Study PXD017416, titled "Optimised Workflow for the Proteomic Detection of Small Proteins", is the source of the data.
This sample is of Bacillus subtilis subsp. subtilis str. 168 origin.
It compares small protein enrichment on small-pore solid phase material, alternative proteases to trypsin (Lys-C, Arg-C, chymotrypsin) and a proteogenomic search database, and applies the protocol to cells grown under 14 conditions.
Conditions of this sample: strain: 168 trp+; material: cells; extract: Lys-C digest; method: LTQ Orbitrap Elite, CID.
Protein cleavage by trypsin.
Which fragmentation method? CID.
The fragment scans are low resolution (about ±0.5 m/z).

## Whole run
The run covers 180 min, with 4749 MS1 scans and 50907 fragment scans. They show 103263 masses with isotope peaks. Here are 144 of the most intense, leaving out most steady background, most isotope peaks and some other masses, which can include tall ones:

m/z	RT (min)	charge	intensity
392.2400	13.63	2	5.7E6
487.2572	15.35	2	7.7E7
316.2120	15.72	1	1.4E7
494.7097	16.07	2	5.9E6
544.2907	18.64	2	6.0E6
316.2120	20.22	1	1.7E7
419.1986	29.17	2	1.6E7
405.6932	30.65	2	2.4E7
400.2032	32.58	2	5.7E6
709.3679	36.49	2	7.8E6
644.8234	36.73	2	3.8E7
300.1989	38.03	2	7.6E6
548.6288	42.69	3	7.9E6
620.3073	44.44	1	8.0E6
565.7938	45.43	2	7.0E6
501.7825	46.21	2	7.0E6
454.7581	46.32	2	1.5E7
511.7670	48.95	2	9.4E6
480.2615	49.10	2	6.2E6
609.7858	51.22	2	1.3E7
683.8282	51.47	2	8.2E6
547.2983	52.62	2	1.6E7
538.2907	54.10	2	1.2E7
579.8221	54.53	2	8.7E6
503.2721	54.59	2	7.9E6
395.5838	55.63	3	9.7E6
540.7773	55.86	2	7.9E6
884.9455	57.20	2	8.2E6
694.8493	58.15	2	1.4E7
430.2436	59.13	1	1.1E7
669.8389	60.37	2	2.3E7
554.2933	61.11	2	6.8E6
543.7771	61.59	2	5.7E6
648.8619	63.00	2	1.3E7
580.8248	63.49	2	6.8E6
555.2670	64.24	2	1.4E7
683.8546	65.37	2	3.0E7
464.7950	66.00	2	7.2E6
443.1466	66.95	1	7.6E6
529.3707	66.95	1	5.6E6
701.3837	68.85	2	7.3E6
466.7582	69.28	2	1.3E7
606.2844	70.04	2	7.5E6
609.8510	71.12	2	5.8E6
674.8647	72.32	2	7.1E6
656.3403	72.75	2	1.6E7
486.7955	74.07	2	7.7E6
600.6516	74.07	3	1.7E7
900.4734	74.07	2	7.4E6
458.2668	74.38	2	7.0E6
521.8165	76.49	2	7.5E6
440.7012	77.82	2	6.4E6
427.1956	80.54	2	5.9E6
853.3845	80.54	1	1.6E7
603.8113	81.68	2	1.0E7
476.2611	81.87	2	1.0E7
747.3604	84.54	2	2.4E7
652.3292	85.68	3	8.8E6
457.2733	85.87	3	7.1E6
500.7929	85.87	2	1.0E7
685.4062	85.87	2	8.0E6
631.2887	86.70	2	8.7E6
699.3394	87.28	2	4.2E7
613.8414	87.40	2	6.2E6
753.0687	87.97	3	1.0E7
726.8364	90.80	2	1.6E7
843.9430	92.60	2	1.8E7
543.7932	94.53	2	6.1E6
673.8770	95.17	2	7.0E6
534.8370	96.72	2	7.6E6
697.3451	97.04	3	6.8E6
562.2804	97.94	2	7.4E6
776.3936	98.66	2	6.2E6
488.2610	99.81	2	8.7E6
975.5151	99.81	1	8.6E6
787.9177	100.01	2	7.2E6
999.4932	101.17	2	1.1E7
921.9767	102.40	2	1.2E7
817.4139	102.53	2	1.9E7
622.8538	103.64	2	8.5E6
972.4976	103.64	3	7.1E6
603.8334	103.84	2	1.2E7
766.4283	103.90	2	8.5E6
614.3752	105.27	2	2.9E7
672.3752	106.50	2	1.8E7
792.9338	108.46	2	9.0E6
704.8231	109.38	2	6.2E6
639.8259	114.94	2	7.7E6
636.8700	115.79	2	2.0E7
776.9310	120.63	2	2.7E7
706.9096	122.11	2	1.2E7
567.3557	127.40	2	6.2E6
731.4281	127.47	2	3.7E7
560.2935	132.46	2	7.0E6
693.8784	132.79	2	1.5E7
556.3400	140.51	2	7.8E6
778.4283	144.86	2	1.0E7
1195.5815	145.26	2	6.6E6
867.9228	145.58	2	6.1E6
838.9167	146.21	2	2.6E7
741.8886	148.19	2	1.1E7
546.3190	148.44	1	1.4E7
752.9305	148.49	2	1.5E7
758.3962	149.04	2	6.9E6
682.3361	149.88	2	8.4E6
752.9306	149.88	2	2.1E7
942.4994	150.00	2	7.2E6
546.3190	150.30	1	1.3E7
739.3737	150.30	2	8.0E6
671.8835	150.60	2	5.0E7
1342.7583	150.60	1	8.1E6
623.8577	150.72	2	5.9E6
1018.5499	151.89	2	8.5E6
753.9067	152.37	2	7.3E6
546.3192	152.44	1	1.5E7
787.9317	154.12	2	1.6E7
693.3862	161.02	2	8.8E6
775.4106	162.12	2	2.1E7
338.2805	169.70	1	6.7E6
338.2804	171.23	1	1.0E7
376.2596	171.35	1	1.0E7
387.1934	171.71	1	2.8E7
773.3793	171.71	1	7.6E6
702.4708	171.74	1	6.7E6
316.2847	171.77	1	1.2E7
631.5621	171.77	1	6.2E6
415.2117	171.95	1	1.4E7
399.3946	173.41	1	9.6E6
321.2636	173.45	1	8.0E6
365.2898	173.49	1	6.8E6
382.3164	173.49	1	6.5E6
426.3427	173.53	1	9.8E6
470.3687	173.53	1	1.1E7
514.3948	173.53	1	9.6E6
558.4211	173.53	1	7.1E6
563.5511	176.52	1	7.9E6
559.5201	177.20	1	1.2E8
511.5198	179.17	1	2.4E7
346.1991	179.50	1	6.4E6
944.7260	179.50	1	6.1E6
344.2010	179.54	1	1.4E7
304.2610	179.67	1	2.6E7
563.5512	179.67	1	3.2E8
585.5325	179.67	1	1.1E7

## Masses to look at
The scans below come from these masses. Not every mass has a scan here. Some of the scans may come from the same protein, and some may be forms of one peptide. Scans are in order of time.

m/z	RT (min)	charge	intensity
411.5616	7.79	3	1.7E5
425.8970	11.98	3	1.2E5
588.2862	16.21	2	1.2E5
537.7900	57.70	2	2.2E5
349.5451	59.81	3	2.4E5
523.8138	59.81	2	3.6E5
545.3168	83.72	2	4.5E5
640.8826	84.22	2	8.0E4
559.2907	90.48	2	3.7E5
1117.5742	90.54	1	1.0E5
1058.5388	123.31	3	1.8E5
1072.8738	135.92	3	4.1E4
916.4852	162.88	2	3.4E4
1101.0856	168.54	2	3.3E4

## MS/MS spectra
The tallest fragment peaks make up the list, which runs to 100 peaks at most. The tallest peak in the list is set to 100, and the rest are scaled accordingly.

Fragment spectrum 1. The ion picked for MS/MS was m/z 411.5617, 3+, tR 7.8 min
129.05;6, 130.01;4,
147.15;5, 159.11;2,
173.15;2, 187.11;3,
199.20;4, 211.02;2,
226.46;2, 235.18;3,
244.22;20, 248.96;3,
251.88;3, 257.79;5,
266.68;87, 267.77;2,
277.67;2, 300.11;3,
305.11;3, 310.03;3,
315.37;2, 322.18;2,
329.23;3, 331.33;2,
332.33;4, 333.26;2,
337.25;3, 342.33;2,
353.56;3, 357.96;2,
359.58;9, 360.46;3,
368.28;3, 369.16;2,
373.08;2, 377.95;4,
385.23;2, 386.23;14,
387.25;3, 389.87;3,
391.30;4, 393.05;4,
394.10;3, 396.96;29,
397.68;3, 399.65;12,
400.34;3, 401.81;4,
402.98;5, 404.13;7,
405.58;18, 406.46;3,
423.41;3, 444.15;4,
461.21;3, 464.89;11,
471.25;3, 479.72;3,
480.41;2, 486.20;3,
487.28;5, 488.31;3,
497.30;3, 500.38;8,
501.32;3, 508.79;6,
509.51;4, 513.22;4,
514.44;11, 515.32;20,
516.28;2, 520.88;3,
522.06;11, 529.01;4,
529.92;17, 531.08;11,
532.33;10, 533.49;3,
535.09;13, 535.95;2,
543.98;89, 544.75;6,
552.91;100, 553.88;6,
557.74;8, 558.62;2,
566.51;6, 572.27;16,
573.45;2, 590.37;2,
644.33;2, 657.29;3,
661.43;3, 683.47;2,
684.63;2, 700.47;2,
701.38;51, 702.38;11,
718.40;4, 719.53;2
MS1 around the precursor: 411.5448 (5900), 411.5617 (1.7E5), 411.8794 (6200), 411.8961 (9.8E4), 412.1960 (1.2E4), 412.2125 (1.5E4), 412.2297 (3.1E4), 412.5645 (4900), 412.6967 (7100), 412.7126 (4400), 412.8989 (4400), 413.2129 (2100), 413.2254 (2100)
Fragment matches:
147.15,y(1) +K
305.11,y(3) +AS
461.21,y(4) +R
266.68,y(5)^2 +A
661.43,y(6) +E
718.40,y(7) +G
359.58,y(7)^2
173.15,b(2) +TA
329.23,b(3) +R
515.32,b(5) +SV
572.27,b(6) +G
701.38,b(7) +E
464.89,b(9)^2 +AR
543.98,b(11)^2 +AS
514.44,y(5)-18
535.09,b(11)-18^2
405.58,parent-18^3
516.28,b(5)+i
573.45,b(6)+i
702.38,b(7)+i
719.53,y(7)+i
Shortlist:
1. TARSVGEARASK (confidence 0.99)

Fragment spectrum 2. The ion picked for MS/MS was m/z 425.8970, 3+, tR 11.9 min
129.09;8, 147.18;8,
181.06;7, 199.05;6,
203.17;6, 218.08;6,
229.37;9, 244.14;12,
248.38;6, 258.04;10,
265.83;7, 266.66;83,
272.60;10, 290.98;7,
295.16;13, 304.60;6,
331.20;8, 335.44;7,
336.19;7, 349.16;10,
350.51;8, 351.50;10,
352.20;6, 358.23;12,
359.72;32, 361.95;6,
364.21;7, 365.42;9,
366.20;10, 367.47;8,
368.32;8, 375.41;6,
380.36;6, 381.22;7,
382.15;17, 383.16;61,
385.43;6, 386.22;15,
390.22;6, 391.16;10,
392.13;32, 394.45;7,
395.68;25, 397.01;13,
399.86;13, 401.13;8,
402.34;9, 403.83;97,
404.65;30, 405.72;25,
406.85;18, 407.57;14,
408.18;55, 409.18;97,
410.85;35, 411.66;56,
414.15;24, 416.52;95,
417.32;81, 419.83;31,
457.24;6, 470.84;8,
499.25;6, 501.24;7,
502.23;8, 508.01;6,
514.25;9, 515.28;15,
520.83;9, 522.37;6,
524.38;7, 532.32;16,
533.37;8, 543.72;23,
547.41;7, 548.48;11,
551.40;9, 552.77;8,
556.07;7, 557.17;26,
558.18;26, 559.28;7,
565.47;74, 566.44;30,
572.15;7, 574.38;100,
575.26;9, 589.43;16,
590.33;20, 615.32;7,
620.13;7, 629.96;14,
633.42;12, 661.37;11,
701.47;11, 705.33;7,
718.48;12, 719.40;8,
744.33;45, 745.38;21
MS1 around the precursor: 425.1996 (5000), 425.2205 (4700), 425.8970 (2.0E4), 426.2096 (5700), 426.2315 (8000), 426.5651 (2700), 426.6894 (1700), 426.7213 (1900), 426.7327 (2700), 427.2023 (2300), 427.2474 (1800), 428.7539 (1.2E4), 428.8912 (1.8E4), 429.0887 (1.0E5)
Relative to scan 1, the neutral mass is about 43.01 Da heavier. The peaks in common include that scan's y(1), y(5)^2, y(6), y(7) and y(7)^2. Moved by the same mass, divided by the ion's charge: scan 1's b(5) to 558.18, b(6) to 615.32, b(7) to 744.33, b(11)^2 to 565.47.
Fragment matches:
147.18,y(1) +K
532.32,y(5)
266.66,y(5)^2
661.37,y(6) +E
331.20,y(6)^2
718.48,y(7) +G
359.72,y(7)^2
409.18,y(8)^2 +V
558.18,b(5)
615.32,b(6) +G
744.33,b(7) +E
408.18,b(8)^2 +A
565.47,b(11)^2 +RAS
129.09,y(1)-18
419.83,parent-18^3
559.28,b(5)+i
745.38,b(7)+i
Shortlist:
1. [+43.0058]-TARSVGEARASK (confidence 0.70)

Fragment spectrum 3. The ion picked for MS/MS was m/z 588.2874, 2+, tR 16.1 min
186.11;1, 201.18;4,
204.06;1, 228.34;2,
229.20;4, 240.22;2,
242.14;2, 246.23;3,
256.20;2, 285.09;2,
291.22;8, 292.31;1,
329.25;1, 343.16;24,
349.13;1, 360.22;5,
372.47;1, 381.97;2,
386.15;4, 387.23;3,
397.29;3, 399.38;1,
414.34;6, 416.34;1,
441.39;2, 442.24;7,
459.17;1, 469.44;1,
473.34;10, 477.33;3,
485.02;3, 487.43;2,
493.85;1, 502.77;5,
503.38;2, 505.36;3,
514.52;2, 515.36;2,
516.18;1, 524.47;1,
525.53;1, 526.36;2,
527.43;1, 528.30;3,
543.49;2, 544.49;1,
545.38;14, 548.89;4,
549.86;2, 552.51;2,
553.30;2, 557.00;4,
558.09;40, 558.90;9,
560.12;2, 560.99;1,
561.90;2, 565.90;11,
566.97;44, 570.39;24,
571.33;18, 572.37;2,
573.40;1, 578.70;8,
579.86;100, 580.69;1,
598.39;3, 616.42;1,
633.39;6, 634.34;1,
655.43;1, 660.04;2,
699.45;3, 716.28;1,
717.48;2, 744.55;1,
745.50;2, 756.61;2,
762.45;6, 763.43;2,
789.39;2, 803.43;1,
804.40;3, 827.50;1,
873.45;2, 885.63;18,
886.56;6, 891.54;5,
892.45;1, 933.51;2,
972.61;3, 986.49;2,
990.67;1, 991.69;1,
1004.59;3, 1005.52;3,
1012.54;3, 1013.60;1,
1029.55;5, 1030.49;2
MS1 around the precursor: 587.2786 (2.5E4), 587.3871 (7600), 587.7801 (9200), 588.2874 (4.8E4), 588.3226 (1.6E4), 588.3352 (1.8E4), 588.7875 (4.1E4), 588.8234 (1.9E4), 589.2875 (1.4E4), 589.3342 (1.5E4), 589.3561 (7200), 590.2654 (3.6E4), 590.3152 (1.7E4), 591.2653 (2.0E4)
Fragment matches:
505.36,y(4)
633.39,y(5) +Q
762.45,y(6) +E
891.54,y(7) +E
1004.59,y(8) +L
414.34,b(3) +[+43.0058]-QLE
1029.55,b(8)
986.49,y(8)-18
397.29,b(3)-17
526.36,b(4)-17
1012.54,b(8)-17
634.34,y(5)+i
763.43,y(6)+i
892.45,y(7)+i
1005.52,y(8)+i
1013.60,b(8)-17+i
1030.49,b(8)+i
Shortlist:
1. [+43.0058]-QLEEQRSDK (confidence 0.85)

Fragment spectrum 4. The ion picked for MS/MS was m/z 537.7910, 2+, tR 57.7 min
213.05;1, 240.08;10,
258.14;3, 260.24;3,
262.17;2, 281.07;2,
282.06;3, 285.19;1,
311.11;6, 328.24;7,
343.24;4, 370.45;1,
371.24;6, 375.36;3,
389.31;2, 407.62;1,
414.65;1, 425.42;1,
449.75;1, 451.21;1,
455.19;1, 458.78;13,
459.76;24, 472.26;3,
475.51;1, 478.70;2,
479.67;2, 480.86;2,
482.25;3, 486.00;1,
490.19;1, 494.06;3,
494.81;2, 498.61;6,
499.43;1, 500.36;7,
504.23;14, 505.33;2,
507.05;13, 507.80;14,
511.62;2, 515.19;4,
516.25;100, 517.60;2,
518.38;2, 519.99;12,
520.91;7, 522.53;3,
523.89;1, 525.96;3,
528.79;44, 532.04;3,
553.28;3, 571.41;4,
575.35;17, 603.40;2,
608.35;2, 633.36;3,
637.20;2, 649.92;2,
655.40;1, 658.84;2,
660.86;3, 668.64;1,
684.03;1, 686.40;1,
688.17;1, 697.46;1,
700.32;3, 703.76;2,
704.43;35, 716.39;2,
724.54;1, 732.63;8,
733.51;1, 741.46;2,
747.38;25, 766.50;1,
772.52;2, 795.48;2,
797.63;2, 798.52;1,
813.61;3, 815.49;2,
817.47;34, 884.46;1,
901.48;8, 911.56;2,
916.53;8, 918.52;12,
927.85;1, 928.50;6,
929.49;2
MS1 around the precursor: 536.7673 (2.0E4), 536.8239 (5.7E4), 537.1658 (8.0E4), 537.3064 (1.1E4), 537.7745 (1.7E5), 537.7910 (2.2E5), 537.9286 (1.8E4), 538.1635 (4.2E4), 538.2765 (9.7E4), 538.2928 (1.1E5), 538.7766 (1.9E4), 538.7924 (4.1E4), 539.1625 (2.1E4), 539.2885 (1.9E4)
Fragment matches:
262.17,y(2) +DK
375.36,y(3) +L
504.23,y(4) +E
575.35,y(5) +A
704.43,y(6) +E
817.47,y(7) +I
916.53,y(8) +V
458.78,y(8)^2
258.14,b(3) +GTV
371.24,b(4) +I
500.36,b(5) +E
571.41,b(6) +A
700.32,b(7) +E
813.61,b(8) +L
928.50,b(9) +D
240.08,b(3)-18
482.25,b(5)-18
553.28,b(6)-18
343.24,a(4)
528.79,parent-18^2
505.33,y(4)+i
929.49,b(9)+i
Shortlist:
1. GTVIEAELDK (confidence 0.90)

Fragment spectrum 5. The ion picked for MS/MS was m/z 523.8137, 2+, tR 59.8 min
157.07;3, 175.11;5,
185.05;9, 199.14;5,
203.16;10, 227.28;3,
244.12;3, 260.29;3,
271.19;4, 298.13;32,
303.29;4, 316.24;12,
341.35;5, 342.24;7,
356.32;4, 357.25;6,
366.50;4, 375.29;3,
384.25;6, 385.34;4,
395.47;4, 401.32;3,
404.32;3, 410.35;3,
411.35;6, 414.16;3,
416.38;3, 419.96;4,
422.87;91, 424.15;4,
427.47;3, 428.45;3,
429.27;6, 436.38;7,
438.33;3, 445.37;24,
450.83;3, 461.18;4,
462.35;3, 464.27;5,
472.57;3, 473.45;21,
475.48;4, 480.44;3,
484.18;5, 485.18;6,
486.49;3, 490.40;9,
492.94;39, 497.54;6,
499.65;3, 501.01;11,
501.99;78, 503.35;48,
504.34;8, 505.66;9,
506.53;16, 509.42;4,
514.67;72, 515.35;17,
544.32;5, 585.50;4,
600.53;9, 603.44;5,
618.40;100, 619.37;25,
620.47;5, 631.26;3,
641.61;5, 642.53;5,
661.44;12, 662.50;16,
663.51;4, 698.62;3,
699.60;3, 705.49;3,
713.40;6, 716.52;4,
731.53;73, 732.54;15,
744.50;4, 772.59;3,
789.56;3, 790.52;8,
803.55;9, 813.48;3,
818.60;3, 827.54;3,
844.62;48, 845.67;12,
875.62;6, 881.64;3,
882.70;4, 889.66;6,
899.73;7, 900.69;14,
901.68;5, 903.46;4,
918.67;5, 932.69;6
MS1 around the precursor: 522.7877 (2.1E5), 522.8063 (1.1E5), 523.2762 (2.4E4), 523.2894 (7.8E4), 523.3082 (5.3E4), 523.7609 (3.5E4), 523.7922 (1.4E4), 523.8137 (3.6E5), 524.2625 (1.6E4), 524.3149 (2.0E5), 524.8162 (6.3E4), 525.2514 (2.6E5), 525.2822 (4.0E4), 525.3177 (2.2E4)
Fragment matches:
303.29,y(2) +RK
416.38,y(3) +I
503.35,y(4) +S
618.40,y(5) +D
731.53,y(6) +L
844.62,y(7) +L
422.87,y(7)^2
473.45,y(8)^2 +T
203.16,b(2) +TT
316.24,b(3) +L
429.27,b(4) +L
544.32,b(5) +D
744.50,b(7) +SI
900.69,b(8) +R
827.54,y(7)-17
185.05,b(2)-18
298.13,b(3)-18
411.35,b(4)-18
175.11,a(2)
514.67,parent-18^2
504.34,y(4)+i
619.37,y(5)+i
732.54,y(6)+i
845.67,y(7)+i
901.68,b(8)+i
Shortlist:
1. TTLLDSIRK (confidence 0.99)

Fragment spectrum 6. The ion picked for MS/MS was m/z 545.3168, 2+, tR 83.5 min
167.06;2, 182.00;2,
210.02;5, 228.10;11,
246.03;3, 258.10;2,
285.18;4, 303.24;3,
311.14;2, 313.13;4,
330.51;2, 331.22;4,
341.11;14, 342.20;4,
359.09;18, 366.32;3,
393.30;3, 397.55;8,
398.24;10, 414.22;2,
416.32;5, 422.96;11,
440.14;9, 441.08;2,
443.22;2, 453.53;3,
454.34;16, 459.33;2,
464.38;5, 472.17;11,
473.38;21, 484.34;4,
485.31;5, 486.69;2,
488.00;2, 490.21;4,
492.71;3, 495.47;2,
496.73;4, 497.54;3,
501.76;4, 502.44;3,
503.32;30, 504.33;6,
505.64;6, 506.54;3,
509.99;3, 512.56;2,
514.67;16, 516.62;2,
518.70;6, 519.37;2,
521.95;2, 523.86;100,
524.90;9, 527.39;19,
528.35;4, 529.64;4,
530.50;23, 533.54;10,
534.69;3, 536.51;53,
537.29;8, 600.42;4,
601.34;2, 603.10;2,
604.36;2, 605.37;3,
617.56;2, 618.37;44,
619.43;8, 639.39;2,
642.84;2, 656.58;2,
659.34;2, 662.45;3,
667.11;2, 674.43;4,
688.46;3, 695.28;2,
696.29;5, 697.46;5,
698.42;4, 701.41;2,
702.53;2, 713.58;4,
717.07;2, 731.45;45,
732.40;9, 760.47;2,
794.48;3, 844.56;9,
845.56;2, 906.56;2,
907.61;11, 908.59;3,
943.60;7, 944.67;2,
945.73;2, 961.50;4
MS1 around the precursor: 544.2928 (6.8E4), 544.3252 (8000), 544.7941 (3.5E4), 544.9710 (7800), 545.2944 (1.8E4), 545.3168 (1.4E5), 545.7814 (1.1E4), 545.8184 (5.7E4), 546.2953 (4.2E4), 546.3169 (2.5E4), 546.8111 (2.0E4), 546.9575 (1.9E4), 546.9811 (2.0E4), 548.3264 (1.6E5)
Compared with scan 5, the neutral mass is about 43.01 Da heavier. The peaks in common include that scan's y(2), y(3), y(4), y(5), y(6), y(7), y(7)^2 and y(8)^2. Shifted by that mass: scan 5's b(2) to 246.03, b(3) to 359.09, b(8) to 943.60.
Fragment matches:
303.24,y(2) +RK
416.32,y(3) +I
503.32,y(4) +S
618.37,y(5) +D
731.45,y(6) +L
844.56,y(7) +L
422.96,y(7)^2
473.38,y(8)^2 +T
246.03,b(2) +[+43.0058]-TT
359.09,b(3) +L
674.43,b(6) +LDS
943.60,b(8) +IR
285.18,y(2)-18
398.24,y(3)-18
485.31,y(4)-18
600.42,y(5)-18
228.10,b(2)-18
341.11,b(3)-18
454.34,b(4)-18
331.22,a(3)
472.17,b(4) or b(8)^2
536.51,parent-18^2
504.33,y(4)+i
619.43,y(5)+i
732.40,y(6)+i
845.56,y(7)+i
944.67,b(8)+i
Shortlist:
1. [+43.0058]-TTLLDSIRK (confidence 0.90)

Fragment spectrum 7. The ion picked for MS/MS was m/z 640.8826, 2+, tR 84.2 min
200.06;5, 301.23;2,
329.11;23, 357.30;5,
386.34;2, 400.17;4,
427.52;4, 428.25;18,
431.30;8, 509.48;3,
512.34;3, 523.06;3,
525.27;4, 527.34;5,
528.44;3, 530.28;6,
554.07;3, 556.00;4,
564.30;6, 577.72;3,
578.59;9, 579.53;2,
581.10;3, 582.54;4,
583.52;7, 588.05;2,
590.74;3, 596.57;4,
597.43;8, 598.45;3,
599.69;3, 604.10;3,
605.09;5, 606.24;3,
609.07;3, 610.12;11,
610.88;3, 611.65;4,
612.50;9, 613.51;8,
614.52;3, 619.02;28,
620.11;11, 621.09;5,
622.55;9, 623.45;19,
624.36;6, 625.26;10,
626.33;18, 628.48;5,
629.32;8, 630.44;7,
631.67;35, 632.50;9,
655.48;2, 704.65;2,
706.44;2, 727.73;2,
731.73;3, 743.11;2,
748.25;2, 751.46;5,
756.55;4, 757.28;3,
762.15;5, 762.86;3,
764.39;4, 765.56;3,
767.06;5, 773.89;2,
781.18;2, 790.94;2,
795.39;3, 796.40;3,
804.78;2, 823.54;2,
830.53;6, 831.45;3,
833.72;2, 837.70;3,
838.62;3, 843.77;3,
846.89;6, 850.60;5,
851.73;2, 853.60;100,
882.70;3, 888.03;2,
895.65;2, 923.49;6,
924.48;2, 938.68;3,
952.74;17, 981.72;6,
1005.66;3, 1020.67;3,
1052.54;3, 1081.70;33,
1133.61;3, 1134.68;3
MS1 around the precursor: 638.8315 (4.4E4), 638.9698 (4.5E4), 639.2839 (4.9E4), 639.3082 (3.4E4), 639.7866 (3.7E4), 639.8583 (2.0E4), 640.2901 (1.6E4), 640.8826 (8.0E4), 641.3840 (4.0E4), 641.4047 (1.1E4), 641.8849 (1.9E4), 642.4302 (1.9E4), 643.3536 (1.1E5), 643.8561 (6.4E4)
Fragment matches:
431.30,y(4)
530.28,y(5) +V
756.55,y(7) +II
853.60,y(8) +P
952.74,y(9) +V
1081.70,y(10) +E
200.06,b(2) +[+57.0215]-AA
329.11,b(3) +E
428.25,b(4) +V
525.27,b(5) +P
751.46,b(7) +II
850.60,b(8) +V
1020.67,b(10) +AV
512.34,y(5)-18
626.33,y(6)-17
301.23,a(3)
631.67,parent-18^2
851.73,b(8)+i
Shortlist:
1. [+57.0215]-AAEVPIIVAVNK (confidence 0.70)

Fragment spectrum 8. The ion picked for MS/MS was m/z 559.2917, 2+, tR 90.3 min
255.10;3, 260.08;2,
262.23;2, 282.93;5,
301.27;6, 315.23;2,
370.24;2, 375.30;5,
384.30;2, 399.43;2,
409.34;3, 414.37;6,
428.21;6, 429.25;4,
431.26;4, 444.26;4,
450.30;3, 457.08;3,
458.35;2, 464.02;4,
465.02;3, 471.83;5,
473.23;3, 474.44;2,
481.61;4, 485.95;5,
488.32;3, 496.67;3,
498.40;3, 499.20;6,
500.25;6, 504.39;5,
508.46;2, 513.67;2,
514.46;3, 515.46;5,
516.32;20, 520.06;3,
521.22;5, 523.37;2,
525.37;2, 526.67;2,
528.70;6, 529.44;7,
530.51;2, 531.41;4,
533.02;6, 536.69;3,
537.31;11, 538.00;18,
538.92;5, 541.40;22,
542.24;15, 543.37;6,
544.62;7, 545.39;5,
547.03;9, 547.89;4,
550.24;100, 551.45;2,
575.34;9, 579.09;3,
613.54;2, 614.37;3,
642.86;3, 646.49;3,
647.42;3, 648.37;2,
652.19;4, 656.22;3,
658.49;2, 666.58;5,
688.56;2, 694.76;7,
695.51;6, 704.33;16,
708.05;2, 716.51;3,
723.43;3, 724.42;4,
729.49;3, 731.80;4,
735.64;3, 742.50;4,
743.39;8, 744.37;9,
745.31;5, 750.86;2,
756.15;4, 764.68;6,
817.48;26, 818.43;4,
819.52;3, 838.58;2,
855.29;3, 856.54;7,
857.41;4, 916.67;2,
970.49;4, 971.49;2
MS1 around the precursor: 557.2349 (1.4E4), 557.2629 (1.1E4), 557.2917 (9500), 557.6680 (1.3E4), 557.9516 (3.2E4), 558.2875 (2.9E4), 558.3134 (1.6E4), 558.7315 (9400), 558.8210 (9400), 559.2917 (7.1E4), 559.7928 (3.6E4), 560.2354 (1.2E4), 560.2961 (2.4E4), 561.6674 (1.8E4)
Against scan 4, this peptide measures about 43.00 Da heavier. Shared peaks include that scan's y(2), y(3), y(4), y(5), y(6) and y(7). Shifted by that mass: scan 4's b(3) to 301.27, b(4) to 414.37, b(6) to 614.37, b(7) to 743.39, b(8) to 856.54.
Fragment matches:
262.23,y(2) +DK
375.30,y(3) +L
504.39,y(4) +E
575.34,y(5) +A
704.33,y(6) +E
817.48,y(7) +I
301.27,b(3) +[+43.0058]-GTV
414.37,b(4) +I
614.37,b(6) +EA
743.39,b(7) +E
856.54,b(8) +L
525.37,b(5)-18
550.24,parent-18^2
818.43,y(7)+i
857.41,b(8)+i
Shortlist:
1. [+43.0058]-GTVIEAELDK (confidence 0.85)

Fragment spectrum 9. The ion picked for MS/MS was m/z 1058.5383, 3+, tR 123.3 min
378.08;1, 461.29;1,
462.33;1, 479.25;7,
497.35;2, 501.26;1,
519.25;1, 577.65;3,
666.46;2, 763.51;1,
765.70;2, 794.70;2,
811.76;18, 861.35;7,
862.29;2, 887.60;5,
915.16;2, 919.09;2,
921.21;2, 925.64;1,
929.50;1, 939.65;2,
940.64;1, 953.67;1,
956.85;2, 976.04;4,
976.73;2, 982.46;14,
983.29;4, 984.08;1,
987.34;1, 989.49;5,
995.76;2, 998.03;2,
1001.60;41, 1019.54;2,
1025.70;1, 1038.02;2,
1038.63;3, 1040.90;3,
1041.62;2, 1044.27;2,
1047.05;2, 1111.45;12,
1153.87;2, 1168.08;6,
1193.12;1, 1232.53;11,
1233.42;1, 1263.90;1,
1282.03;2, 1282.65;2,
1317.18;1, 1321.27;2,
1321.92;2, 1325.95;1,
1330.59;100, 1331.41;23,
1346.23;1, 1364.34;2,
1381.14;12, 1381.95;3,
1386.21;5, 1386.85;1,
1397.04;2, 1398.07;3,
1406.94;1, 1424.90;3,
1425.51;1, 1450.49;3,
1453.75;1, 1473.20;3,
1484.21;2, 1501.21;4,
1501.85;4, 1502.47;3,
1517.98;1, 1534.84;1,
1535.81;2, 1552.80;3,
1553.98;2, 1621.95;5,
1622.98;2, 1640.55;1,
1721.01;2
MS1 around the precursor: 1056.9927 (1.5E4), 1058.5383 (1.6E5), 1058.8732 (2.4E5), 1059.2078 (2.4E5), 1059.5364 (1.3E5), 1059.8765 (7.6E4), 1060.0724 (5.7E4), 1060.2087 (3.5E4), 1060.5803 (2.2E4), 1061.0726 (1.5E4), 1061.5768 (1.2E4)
Fragment matches:
1621.95,y(14)
811.76,y(14)^2
1232.53,y(22)^2
1282.03,y(23)^2 +V
1330.59,y(24)^2 +P
1381.14,y(25)^2 +T
982.46,y(27)^3 +PS
1501.21,y(28)^2 +G
1001.60,y(28)^3
1552.80,b(16)
1111.45,b(12) or y(20)^2
1553.98,b(16)+i
1622.98,y(14)+i
Shortlist:
1. TAGPSTPVEITGLNDVPQAGDQFLVFKDEK (confidence 0.99)

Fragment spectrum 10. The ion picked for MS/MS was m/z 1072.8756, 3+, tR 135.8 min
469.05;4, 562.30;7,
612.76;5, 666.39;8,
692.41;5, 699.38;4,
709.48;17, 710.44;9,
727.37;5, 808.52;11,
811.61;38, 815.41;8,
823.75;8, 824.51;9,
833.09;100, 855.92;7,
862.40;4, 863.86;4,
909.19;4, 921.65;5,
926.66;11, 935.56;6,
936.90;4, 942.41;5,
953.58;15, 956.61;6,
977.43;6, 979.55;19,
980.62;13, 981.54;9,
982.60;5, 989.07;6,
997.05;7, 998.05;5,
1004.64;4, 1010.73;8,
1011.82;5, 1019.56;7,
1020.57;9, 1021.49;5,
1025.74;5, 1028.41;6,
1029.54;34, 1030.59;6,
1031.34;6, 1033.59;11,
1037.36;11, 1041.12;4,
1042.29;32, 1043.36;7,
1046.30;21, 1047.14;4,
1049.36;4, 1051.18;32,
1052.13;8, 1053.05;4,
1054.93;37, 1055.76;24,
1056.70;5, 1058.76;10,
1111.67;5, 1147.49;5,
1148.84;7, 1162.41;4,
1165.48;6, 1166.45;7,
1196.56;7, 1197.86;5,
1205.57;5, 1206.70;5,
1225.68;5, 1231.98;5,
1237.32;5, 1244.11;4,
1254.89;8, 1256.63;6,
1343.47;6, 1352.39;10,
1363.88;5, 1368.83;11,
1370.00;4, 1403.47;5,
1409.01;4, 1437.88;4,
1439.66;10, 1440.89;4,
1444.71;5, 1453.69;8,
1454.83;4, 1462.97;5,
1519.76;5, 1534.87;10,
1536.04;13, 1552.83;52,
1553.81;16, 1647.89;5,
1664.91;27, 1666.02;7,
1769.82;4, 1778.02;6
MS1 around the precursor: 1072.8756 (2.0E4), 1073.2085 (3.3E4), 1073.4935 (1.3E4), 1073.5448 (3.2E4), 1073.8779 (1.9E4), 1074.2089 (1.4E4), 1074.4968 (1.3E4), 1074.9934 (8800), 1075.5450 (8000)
Against scan 9, the neutral mass is about 43.01 Da heavier. The peaks in common include scan 9's b(16). Shifted by that mass, divided by the ion's charge: scan 9's y(14) to 1664.91, y(14)^2 to 833.09.
Fragment matches:
562.30,y(4)
709.48,y(5) +F
808.52,y(6) +V
921.65,y(7) +L
1368.83,y(11)
1439.66,y(12) +A
1664.91,y(14) +PQ
833.09,y(14)^2
997.05,y(17)^2 +NDV
953.58,b(10)
1111.67,b(12) +TG
1453.69,b(15) +LND
1552.83,b(16) +V
1778.02,b(18) +PQ
1148.84,b(23)^2
1254.89,b(25)^2 +LV
1536.04,b(29)^2
692.41,y(5)-17
1647.89,y(14)-17
1534.87,b(16)-18
1033.59,y(29)-18^3 or y(29)-17^3
710.44,y(5)+i
1370.00,y(11)+i
1454.83,b(15)+i
1553.81,b(16)+i
1666.02,y(14)+i
Shortlist:
1. TAGPSTPVEITGLNDVPQAGDQFLVFK[+43.0058]DEK (confidence 0.90)

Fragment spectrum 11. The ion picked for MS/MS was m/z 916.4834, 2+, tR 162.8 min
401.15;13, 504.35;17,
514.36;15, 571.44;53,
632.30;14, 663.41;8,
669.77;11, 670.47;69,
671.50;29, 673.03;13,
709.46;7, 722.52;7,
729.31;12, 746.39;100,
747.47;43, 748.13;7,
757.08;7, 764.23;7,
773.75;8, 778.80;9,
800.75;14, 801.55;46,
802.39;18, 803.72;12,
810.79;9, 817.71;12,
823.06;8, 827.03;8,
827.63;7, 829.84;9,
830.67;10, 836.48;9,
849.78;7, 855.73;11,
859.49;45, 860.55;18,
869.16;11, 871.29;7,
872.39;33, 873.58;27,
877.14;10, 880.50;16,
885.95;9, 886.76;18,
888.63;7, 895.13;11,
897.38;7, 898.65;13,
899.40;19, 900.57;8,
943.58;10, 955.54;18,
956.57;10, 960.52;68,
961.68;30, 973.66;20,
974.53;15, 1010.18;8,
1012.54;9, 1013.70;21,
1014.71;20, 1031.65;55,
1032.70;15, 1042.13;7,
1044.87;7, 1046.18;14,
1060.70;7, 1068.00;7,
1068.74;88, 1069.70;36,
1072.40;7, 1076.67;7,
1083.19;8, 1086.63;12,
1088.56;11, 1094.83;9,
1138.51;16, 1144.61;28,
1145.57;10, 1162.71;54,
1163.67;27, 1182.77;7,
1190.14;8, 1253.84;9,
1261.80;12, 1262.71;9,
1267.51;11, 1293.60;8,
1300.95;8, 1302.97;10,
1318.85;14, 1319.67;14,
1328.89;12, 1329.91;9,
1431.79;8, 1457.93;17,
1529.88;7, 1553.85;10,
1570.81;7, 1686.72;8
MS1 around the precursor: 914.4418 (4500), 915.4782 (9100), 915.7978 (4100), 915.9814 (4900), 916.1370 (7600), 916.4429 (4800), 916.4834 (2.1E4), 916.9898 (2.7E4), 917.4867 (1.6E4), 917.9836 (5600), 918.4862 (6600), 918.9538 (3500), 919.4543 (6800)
Fragment matches:
504.35,y(4)
632.30,y(5) +Q
746.39,y(6) +N
859.49,y(7) +I
960.52,y(8) +T
1031.65,y(9) +A
1162.71,y(10) +M
1261.80,y(11) +V
1318.85,y(12) +G
1431.79,y(13) +L
514.36,b(4)
571.44,b(5) +G
670.47,b(6) +V
801.55,b(7) +M
973.66,b(9) +AT
1086.63,b(10) +I
1328.89,b(12) +NQ
1457.93,b(13) +E
1570.81,b(14) +L
943.58,y(8)-17
1144.61,y(10)-18
955.54,b(9)-18
1068.74,b(10)-18
1182.77,b(11)-18
1553.85,b(14)-17
671.50,b(6)+i
747.47,y(6)+i
802.39,b(7)+i
860.55,y(7)+i
956.57,b(9)-18+i
961.68,y(8)+i
974.53,b(9)+i
1032.70,y(9)+i
1069.70,b(10)-18+i
1145.57,y(10)-18+i
1163.67,y(10)+i
1262.71,y(11)+i
1319.67,y(12)+i
1329.91,b(12)+i
Shortlist:
1. [+43.0058]-LMLLGVMATINQELDK (confidence 0.90)

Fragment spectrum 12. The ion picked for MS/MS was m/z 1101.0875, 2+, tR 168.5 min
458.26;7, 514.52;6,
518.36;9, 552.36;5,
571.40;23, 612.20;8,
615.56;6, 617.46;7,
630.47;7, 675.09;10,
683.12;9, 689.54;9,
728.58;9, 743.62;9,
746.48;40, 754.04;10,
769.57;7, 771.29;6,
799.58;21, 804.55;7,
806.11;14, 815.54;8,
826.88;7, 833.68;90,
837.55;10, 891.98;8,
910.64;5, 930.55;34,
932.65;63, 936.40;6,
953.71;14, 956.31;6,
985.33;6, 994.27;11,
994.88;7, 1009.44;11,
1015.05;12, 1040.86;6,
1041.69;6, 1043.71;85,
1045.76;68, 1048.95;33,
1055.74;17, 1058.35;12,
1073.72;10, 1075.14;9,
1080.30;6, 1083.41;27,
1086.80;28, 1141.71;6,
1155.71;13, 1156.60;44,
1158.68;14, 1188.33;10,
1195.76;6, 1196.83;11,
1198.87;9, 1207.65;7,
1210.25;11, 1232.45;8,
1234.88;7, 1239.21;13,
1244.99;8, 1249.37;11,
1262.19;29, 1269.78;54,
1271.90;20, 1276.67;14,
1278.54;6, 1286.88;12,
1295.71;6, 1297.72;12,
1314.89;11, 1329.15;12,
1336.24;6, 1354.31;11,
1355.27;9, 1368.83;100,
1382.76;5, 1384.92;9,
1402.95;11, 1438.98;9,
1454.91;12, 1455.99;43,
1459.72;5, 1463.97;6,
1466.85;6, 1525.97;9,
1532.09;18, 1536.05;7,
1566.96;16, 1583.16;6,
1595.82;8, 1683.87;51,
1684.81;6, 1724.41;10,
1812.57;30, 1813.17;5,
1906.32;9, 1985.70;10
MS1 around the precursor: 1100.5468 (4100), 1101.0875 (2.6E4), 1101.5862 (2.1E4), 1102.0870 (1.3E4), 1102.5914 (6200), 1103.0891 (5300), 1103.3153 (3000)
Fragment matches:
518.36,y(4)
617.46,y(5) +V
746.48,y(6) +E
833.68,y(7) +S
932.65,y(8) +V
1045.76,y(9) +L
1158.68,y(10) +L
1271.90,y(11) +I
1402.95,y(12) +M
1532.09,y(13) +E
994.88,y(17)^2
458.26,b(4)
571.40,b(5) +L
799.58,b(7) +VE
930.55,b(8) +M
1043.71,b(9) +I
1156.60,b(10) +L
1269.78,b(11) +L
1368.83,b(12) +V
1455.99,b(13) +S
1683.87,b(15) +EV
1813.17,b(16) +E
728.58,y(6)-18
815.54,y(7)-18
514.52,y(9)-18^2
1141.71,y(10)-17
1384.92,y(12)-18
1566.96,b(14)-18
1684.81,b(15)+i
Shortlist:
1. [+43.0058]-GIDELVEMILLVSEVEELK (confidence 0.90)

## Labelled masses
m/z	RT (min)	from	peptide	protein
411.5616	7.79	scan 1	TARSVGEARASK	infB
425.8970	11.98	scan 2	[+43.0058]-TARSVGEARASK (uncertain)	infB, if the peptide is right
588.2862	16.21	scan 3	[+43.0058]-QLEEQRSDK	infB
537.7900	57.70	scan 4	GTVIEAELDK	infB
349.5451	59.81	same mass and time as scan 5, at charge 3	TTLLDSIRK	infB
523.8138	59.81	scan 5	TTLLDSIRK	infB
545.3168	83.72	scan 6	[+43.0058]-TTLLDSIRK	infB
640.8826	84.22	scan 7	[+57.0215]-AAEVPIIVAVNK (uncertain)	infB, if the peptide is right
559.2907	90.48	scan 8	[+43.0058]-GTVIEAELDK	infB
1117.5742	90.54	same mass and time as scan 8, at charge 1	[+43.0058]-GTVIEAELDK	infB
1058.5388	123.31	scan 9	TAGPSTPVEITGLNDVPQAGDQFLVFKDEK	infB
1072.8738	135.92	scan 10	TAGPSTPVEITGLNDVPQAGDQFLVFK[+43.0058]DEK	infB
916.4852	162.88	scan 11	[+43.0058]-LMLLGVMATINQELDK	infB
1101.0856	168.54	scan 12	[+43.0058]-GIDELVEMILLVSEVEELK	infB

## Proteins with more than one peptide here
- Scans 1, 3, 4, 5, 6, 8, 9, 10, 11 and 12: 7 peptides of Translation initiation factor IF-2 (infB, P17889). These scans cover residues 163-178, 233-241, 368-386, 395-404 and 447-497 of its 716 residues. Scans 2 and 7 may belong here too.